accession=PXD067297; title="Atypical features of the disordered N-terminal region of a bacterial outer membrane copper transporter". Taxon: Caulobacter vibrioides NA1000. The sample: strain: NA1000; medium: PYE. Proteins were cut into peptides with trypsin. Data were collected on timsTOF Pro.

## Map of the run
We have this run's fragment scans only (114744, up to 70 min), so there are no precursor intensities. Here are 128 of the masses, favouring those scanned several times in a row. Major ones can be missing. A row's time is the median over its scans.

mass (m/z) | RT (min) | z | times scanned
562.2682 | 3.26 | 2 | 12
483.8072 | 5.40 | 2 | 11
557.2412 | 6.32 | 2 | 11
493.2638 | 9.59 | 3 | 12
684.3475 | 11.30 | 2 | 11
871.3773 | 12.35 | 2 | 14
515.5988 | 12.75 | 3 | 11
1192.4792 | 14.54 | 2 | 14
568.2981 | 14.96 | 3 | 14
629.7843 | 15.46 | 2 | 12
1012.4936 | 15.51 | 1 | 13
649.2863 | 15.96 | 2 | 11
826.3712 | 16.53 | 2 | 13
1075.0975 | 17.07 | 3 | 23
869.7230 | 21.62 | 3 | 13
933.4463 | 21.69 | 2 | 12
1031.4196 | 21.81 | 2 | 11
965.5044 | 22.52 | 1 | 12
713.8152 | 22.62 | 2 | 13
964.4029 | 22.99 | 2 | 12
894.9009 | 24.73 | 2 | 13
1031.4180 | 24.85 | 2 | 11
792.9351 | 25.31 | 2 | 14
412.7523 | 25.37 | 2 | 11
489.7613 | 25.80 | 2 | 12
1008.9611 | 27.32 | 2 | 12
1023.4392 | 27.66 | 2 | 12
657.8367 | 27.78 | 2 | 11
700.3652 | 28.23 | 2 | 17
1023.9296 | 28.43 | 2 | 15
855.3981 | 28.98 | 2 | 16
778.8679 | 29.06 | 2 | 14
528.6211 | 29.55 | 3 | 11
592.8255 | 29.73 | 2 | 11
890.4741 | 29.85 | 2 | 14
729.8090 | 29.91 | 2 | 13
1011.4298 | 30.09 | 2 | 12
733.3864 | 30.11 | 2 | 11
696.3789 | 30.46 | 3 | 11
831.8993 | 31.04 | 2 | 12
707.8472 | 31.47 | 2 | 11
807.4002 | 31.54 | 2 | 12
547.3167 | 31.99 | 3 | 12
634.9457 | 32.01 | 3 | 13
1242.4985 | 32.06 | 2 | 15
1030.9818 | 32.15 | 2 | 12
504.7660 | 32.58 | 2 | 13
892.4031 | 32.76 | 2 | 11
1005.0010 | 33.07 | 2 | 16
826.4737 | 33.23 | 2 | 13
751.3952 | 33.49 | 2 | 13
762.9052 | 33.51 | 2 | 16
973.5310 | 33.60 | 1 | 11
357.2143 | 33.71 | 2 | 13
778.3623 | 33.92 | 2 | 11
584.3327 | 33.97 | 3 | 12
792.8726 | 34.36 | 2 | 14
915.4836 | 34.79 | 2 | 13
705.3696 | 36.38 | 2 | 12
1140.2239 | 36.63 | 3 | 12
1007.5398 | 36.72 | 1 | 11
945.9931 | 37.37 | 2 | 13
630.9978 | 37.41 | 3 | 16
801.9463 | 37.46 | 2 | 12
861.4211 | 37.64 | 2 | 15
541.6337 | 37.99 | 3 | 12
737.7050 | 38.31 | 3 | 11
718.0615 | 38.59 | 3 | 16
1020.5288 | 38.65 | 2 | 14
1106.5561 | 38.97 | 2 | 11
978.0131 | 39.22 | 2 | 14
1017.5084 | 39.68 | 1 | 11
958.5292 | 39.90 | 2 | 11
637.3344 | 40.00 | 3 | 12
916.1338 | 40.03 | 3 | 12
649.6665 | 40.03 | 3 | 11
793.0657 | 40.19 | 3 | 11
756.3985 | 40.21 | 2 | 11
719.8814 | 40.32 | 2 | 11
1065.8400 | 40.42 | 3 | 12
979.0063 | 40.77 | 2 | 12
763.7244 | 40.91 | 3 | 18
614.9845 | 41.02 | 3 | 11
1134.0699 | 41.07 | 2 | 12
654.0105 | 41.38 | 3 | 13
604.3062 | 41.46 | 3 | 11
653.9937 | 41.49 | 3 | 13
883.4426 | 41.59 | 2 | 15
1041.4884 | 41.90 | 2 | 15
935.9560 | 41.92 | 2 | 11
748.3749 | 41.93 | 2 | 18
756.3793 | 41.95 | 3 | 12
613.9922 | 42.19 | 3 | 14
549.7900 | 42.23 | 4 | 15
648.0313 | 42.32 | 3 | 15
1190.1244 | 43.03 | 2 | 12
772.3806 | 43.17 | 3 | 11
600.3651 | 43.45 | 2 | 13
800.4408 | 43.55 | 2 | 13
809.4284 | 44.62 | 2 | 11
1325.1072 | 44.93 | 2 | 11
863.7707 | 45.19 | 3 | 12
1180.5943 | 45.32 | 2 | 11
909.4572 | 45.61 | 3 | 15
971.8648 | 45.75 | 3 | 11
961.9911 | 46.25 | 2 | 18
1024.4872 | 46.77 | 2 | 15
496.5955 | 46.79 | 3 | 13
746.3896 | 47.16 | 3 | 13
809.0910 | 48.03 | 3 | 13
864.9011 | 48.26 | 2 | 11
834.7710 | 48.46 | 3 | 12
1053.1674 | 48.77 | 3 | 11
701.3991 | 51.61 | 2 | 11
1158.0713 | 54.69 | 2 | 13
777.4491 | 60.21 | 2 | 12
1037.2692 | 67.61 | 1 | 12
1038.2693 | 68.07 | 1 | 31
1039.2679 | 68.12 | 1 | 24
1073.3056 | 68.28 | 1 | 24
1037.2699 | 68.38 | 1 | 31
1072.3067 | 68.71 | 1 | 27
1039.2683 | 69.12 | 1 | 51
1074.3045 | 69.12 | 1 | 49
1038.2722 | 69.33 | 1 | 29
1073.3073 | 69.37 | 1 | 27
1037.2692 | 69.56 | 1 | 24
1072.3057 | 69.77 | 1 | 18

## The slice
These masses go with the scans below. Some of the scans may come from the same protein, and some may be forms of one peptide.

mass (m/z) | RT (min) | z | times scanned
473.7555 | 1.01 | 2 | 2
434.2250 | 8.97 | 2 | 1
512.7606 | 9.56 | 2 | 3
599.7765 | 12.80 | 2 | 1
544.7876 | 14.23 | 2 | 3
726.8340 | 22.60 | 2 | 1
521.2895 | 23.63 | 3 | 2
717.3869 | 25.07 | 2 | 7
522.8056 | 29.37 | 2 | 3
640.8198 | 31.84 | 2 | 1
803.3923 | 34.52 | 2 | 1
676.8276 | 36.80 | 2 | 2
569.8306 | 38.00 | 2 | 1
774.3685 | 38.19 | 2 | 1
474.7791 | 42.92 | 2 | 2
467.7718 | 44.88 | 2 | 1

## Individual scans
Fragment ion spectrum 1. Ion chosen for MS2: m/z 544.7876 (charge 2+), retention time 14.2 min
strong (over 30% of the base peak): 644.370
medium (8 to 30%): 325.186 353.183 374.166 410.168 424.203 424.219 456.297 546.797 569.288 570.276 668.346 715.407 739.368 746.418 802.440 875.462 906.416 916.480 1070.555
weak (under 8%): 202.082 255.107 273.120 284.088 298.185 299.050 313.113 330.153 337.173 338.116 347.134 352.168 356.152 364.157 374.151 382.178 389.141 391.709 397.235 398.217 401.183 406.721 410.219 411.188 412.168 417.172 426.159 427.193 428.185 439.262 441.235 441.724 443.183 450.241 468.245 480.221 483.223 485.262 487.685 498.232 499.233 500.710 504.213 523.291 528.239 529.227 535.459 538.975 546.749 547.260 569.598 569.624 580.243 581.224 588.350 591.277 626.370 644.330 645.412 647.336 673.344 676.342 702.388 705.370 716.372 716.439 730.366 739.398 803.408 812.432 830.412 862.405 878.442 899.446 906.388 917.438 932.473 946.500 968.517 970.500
Assignments: y4+ 456.297, y6+ +TS 644.370, y7+ +A 715.407, y8+ +S 802.440, y9+ +N 916.480, b4+ 374.166, y4-NH3+ 439.262, y10-NH3+ 970.500, y10-H2O++ 485.262, b4-H2O+ 356.152, b5-H2O+ 427.193, b6-H2O+ 528.239, b6-NH3+ 529.227, ANS-H2O internal 255.107, ANS internal 273.120
Possible peptides:
1. TANSATSPALR (very high)

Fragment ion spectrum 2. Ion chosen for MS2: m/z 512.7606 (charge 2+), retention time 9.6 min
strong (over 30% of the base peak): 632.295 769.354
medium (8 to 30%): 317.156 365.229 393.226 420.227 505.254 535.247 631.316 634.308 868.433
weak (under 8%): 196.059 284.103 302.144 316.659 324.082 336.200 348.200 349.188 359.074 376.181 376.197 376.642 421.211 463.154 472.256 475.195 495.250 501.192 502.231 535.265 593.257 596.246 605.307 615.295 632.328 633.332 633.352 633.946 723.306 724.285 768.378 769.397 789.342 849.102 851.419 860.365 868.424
Assignments: y4+ 420.227, y5+ +N(+0.98) 535.247, y6+ +P 632.295, y6++ 316.659, y7+ +H 769.354, y8+ +V 868.424, b4+ 393.226, b6+ +PN(+0.98) 605.307, y3-NH3+ 302.144, y7-H2O++ 376.181, a4+ 365.229
Possible peptides:
1. GVVHPN(+0.98)TGSR (very high)

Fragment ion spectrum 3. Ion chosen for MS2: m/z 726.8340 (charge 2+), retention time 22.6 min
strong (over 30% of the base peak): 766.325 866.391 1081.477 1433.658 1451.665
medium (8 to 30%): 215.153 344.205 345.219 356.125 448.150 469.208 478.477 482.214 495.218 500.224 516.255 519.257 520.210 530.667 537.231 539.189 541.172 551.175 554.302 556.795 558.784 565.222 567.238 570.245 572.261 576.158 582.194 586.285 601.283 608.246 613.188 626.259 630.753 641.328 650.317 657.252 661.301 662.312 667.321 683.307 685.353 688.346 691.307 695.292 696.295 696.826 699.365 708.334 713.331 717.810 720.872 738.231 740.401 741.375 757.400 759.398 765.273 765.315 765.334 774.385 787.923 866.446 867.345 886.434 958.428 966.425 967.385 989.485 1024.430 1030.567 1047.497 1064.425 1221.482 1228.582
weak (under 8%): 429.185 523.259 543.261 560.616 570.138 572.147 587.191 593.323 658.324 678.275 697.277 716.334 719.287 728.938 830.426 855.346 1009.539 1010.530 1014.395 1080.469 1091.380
Assignments: no ion series assigned
Possible peptides: unidentified

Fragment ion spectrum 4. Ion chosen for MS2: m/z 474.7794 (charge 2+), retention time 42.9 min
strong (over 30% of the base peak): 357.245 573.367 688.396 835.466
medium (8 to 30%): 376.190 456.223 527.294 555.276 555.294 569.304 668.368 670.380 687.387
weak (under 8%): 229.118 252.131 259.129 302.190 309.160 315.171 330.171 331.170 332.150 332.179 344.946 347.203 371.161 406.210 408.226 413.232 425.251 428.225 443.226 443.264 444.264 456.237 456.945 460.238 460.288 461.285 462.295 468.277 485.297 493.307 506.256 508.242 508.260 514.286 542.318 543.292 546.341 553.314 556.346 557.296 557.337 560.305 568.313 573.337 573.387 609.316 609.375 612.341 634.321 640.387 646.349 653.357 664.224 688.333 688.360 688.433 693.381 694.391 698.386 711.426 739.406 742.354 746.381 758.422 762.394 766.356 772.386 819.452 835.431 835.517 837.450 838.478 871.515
Assignments: y3+ +ATR 347.203, y4+ +L 460.288, y5+ +L 573.367, y6+ +D 688.396, y7+ +F 835.466, b3+ +IFD 376.190, y4-NH3+ 443.264, y5-NH3+ 556.346, y6-H2O+ 670.380, DL internal 229.118
Possible peptides:
1. IFDLLATR (very high)

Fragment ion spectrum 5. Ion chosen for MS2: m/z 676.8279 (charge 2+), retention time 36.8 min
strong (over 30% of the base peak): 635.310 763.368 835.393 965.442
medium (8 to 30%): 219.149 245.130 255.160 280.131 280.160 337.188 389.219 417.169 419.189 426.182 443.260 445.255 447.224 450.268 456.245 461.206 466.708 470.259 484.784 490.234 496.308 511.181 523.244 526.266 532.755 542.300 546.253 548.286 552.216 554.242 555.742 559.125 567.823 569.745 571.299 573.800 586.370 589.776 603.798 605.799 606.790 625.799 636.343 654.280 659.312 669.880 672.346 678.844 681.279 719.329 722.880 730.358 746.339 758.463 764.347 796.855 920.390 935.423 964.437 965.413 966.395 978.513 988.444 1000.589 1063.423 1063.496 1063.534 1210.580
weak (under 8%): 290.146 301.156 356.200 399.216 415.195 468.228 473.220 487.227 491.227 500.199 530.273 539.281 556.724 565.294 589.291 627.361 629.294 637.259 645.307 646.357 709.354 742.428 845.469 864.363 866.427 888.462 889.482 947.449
Assignments: y4+ 548.286, y5+ +S 635.310, y6+ +Q(+0.98) 764.347, y7+ +A 835.393, y8+ +E 964.437, y9+ +V 1063.496, y10+ +F 1210.580, y10++ 605.799, b3+ +AAF 290.146, b4+ +V 389.219, b6+ +EA 589.291, y4-H2O+ 530.273, y6-H2O+ 746.339, y9-H2O++ 523.244, AFVE internal 447.224, SELM internal 461.206, y8+ M+1 965.442
Possible peptides:
1. AAFVEAQ(+0.98)SELMR (very high)

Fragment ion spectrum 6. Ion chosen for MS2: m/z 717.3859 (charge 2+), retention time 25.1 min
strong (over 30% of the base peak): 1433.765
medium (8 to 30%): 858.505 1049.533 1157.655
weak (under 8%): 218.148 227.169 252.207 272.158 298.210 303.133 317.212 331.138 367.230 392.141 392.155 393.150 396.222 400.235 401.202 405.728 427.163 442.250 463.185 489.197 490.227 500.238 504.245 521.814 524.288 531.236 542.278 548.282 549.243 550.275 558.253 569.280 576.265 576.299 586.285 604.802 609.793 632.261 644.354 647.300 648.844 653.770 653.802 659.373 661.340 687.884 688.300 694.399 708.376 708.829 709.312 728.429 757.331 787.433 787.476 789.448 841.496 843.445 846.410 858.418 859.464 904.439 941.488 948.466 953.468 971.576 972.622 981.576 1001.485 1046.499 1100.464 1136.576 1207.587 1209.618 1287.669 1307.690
Assignments: y2+ +AK 218.148, y3+ +V 317.212, y7+ 659.373, y8+ +K 787.476, y9+ +A 858.505, y10+ +I 971.576, y11++ +A 521.814, y12+ +D 1157.655, b3+ +FED 392.141, b4+ +A 463.185, b5+ +I 576.265, b6+ +A 647.300, b10+ 1046.499, b13+ +AVA 1287.669, b5-H2O+ 558.253, b11-H2O++ 550.275, p-H2O++ 708.376, p+ 1433.765
Possible peptides:
1. FEDAIAKGDVAVAK (very high)
Apparently also in the isolation window: LIASPAFSAEDKGK (2+, m/z 717.39): b3+ 298.210, y5+ 576.299, b8+ 787.433, y12+ 1207.587

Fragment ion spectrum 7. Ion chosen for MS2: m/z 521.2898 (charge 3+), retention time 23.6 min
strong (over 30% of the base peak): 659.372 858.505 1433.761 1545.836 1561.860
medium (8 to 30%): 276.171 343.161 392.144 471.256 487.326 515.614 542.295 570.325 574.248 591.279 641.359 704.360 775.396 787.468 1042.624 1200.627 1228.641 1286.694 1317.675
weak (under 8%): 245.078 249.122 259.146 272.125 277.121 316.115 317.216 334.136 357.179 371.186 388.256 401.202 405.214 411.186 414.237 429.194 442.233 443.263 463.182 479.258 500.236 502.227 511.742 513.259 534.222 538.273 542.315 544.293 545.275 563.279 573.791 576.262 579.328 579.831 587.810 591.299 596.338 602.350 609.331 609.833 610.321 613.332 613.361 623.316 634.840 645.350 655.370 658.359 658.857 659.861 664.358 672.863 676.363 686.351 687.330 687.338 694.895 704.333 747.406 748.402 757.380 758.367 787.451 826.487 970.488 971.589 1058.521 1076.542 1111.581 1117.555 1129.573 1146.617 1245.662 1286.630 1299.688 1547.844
Relative to scan 6, the neutral mass is about 128.09 Da heavier. Shared peaks include scan 6's y3+, y7+, y8+, y9+ and y10+. Moved by the same mass: scan 6's b4+ to 591.279 (b5+ here), b5+ to 704.360 (b6+ here), b6+ to 775.396 (b7+ here).
Assignments: y3+ +VAK 317.216, y4+ +A 388.256, y5+ +V 487.326, y6+ +D 602.350, y7+ +G 659.372, y8+ +K 787.468, y9+ +A 858.505, y10+ +I 971.589, y11+ +A 1042.624, y12++ +D 579.328, y13+ +E 1286.694, y14+ +F 1433.761, b2+ +KF 276.171, b3+ +E 405.214, b5+ +DA 591.279, b6+ +I 704.360, b7+ +A 775.396, b10++ +KGD 538.273, b11++ +V 587.810, b13++ +AV 672.863, y7-H2O+ 641.359, y12-H2O++ 570.325, y13-H2O++ 634.840, b2-NH3+ 259.146, b4-H2O+ 502.227, b5-NH3+ 574.248, b6-H2O+ 686.351, b6-NH3+ 687.338, b7-H2O+ 757.380, b7-NH3+ 758.367, b10-NH3+ 1058.521, a5+ 563.279, a6+ 676.363, a7+ 747.406, p-NH3+++ 515.614, p+ 1561.860, ED internal 245.078, FE-CO internal 249.122, GDV internal 272.125, FE internal 277.121, EDA internal 316.115, GDVA internal 343.161, FED internal 392.144, EDAI internal 429.194, FEDA internal 463.182, y12++ M+1 579.831
Possible peptides:
1. KFEDAIAKGDVAVAK (very high)

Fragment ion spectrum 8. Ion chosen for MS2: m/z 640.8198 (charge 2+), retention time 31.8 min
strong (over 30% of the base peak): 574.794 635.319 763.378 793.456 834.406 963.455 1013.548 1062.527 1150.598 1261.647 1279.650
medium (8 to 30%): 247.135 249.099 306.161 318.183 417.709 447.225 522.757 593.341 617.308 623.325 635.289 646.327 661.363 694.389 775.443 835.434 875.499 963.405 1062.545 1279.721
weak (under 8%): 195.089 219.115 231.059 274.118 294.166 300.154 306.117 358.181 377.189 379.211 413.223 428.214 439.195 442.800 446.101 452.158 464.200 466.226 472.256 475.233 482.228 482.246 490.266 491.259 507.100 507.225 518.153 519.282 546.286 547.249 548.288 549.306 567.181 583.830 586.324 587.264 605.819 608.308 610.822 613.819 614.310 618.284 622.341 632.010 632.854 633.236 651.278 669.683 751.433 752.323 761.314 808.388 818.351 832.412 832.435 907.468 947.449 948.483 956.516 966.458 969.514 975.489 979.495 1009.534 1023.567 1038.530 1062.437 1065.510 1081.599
Relative to scan 5, this peptide measures about 72.02 Da lighter. Shared peaks include that scan's y4+ and y5+. Moved by the same mass: scan 5's y7+ to 763.378 (y6+ here).
Assignments: y2+ +MR 306.161, y4+ +EL 548.288, y5+ +S 635.319, y6+ +Q 763.378, y7+ +A 834.406, y7++ 417.709, y8+ +E 963.455, y8++ 482.228, y9+ +V 1062.527, b2+ +AF 219.115, b3+ +V 318.183, b4+ +E 447.225, b6+ +AQ 646.327, b9+ +SEL 975.489, y5-H2O+ 617.308, y5-NH3+ 618.284, y9-H2O++ 522.757, VEA internal 300.154, VEAQ internal 428.214
Possible peptides:
1. AFVEAQSELMR (very high)

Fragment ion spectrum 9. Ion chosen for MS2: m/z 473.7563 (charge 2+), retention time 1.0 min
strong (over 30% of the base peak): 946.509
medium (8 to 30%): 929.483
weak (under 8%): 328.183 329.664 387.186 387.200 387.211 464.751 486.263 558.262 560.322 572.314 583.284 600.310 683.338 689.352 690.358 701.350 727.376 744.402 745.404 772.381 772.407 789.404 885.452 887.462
Assignments: y5+ 560.322, y6+ +E 689.352, b3+ +RTE 387.200, b4+ +V 486.263, b5+ +N 600.310, b6+ +T 701.350, b7+ +A 772.407, b5-NH3+ 583.284, b6-H2O+ 683.338, a5+ 572.314, a7+ 744.402, p-H2O++ 464.751, p+ 946.509
Possible peptides:
1. RTEVNTAR (high)

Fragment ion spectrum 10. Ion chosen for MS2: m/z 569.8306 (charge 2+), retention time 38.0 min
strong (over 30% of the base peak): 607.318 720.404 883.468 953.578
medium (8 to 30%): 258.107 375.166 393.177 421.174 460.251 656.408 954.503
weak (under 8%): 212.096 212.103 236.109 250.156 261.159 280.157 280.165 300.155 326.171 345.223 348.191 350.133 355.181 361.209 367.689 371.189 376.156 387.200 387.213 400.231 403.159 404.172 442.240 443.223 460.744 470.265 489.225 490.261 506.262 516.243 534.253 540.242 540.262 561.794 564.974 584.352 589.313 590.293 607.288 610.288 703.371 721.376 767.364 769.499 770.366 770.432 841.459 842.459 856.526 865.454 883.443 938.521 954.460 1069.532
Assignments: y6+ 656.408, y7+ +L 769.499, y8+ +S 856.526, y9+ +P 953.578
Possible peptides:
1. GQPSLPLSLAR (moderate)
Apparently also in the isolation window: ADAYIFDAVR (2+, m/z 570.79): b3+ 258.107, y3+ 345.223, b4+ 421.174, y4+ 460.251, b5+ 534.253, y5+ 607.318, y6+ 720.404, y7+ 883.468, y8+ 954.503, y9+ 1069.532

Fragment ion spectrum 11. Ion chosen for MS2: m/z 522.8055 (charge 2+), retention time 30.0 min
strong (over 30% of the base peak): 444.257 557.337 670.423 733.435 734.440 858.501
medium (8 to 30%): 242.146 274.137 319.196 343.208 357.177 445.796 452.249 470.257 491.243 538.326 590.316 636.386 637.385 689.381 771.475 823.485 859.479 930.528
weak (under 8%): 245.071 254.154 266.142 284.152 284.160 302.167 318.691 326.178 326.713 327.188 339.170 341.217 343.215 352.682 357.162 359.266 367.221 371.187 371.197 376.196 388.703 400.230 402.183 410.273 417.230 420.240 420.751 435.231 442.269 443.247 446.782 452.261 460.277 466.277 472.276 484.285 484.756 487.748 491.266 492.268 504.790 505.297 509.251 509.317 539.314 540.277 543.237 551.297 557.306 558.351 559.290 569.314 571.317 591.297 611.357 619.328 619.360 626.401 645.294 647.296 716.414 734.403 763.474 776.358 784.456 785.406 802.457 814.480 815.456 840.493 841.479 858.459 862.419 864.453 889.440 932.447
Assignments: y3+ +PAR 343.208, y4+ +T 444.257, y5+ +L 557.337, y6+ +L 670.423, y7+ +T 771.475, y8+ +S 858.501, b3+ +SVS 274.137, y3-NH3+ 326.178, y6-H2O++ 326.713, y8-H2O+ 840.493, y8-NH3+ 841.479, y8-H2O++ 420.751, b4-H2O+ 357.177, b5-H2O+ 470.257
Possible peptides:
1. SVSTLLTPAR (very high)

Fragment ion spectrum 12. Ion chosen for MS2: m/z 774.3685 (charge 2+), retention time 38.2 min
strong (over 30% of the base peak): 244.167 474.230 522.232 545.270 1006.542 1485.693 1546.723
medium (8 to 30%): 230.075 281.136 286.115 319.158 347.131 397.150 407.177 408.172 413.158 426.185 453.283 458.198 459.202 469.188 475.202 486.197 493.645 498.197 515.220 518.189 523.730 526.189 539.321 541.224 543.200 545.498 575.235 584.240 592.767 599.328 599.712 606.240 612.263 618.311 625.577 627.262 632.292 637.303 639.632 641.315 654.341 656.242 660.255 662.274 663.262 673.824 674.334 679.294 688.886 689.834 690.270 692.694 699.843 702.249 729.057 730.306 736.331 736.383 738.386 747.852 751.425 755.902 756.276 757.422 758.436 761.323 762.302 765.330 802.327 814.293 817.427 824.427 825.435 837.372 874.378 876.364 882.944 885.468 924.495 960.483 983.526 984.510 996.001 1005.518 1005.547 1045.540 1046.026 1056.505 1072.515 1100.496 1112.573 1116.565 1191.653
Assignments: y4+ 474.230, y7+ +GLL 757.422, y9+ +FT 1005.547, b3+ +NGN 286.115, y10-H2O+ 1116.565, b5-NH3+ 397.150, b6-NH3+ 526.189, b11-H2O+ 1056.505, y9+ M+1 1006.542
Possible peptides:
1. NGNAGEFTGLLSPDR (high)

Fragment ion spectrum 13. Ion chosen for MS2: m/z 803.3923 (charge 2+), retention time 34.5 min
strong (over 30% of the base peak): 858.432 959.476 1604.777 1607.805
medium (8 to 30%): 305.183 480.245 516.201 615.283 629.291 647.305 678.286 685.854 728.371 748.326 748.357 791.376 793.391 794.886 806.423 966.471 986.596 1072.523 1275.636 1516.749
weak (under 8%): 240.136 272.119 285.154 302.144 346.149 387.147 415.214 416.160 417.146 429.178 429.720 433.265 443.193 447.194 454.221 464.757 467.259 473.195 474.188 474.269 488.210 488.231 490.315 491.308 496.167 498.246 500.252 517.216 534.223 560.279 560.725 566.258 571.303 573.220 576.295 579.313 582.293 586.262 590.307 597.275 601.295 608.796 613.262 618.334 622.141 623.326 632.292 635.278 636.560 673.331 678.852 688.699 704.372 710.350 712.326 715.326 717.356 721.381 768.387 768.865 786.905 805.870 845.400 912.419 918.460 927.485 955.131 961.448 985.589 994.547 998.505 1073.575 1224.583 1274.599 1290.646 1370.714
Assignments: y4+ 474.269, y8+ 858.432, y8++ 429.720, y9+ +T 959.476, y9++ 480.245, b4+ 447.194, b5+ +S 534.223, b6+ +I 647.305, b7+ +T 748.357, b8+ +P 845.400, y11-H2O++ 571.303, b4-H2O+ 429.178, b6-H2O+ 629.291, p-NH3++ 794.886
Possible peptides:
1. TMVDSITPATDDALR (very high)

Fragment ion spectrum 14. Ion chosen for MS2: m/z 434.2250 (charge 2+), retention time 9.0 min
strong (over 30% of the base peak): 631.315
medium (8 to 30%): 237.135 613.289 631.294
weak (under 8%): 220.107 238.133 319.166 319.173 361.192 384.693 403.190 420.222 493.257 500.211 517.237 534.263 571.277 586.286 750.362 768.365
Assignments: y3+ +GSR 319.173, y4+ +T 420.222, y5+ +N 534.263, y6+ +P 631.315, y7++ +H 384.693, b2+ +VH 237.135, y4-NH3+ 403.190, y5-NH3+ 517.237, y7-H2O+ 750.362
Possible peptides:
1. VHPNTGSR (very high)

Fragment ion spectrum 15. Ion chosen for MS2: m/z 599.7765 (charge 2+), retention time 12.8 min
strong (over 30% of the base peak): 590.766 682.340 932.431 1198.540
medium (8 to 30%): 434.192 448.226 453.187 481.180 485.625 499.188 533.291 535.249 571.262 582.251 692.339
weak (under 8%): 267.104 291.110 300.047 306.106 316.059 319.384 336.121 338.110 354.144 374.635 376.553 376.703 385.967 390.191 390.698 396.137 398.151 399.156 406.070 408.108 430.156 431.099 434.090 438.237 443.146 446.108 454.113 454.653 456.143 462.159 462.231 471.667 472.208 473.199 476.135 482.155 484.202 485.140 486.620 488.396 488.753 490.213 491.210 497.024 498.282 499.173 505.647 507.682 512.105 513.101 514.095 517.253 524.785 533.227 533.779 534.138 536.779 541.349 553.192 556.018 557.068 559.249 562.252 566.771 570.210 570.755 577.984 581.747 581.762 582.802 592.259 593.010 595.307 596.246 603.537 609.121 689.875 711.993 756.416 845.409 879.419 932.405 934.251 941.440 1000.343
Assignments: no ion series assigned
Possible peptides: no reliable match

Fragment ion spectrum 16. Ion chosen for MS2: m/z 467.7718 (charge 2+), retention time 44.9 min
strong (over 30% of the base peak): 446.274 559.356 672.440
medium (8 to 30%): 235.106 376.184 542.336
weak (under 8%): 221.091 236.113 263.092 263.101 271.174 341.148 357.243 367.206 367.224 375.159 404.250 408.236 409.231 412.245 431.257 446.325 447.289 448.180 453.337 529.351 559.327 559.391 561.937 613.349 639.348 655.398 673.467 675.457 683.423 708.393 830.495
Assignments: y4+ 446.274, y5+ +I 559.356, y6+ +L 672.440, b2+ +DF 263.101, b3+ +L 376.184, y2-NH3+ 271.174, y5-NH3+ 542.336, a2+ 235.106
Possible peptides:
1. DFLISALR (high)

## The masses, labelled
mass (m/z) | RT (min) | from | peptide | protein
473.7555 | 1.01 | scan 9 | RTEVNTAR | rpsT
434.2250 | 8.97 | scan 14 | VHPNTGSR | rpsT
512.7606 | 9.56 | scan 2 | GVVHPN(+0.98)TGSR | rpsT
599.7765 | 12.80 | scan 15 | unlabelled | -
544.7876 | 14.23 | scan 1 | TANSATSPALR | D-mannonate oxidoreductase (A0A0H3C9R1)
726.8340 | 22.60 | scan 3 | unlabelled | -
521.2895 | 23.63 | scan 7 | KFEDAIAKGDVAVAK | rpsT
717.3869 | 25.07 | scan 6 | FEDAIAKGDVAVAK | rpsT
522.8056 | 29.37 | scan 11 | SVSTLLTPAR | Conserved hypothetical membrane protein (A0A0H3CDL6)
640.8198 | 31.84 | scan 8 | AFVEAQSELMR | rpsT
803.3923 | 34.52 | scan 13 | TMVDSITPATDDALR | D-mannonate oxidoreductase (A0A0H3C9R1)
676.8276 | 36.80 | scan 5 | AAFVEAQ(+0.98)SELMR | rpsT
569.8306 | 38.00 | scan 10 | GQPSLPLSLAR (uncertain) | NagC-family transcriptional regulator (A0A0H3C8D7), if the peptide is right
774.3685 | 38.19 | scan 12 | NGNAGEFTGLLSPDR | NagC-family transcriptional regulator (A0A0H3C8D7)
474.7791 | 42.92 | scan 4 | IFDLLATR | NagC-family transcriptional regulator (A0A0H3C8D7)
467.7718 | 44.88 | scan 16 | DFLISALR | Conserved hypothetical membrane protein (A0A0H3CDL6)

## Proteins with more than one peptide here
- Scans 1 and 13: 2 peptides of D-mannonate oxidoreductase (CCNA_01554, A0A0H3C9R1). These scans cover residues 2-12 and 230-244 of its 482 residues.
- Scans 2, 5, 6, 7, 8, 9 and 14: 7 peptides of Small ribosomal subunit protein bS20 (rpsT, B8GWW4). These scans cover residues 17-24, 34-60 and 65-74 of its 91 residues.
- Scans 4 and 12: 2 peptides of NagC-family transcriptional regulator (CCNA_01870, A0A0H3C8D7). These scans cover residues 138-145 and 246-260 of its 384 residues. Scan 10 may belong here too.
- Scans 11 and 16: 2 peptides of Conserved hypothetical membrane protein (CCNA_02984, A0A0H3CDL6). These scans cover residues 2-11 and 13-20 of its 147 residues.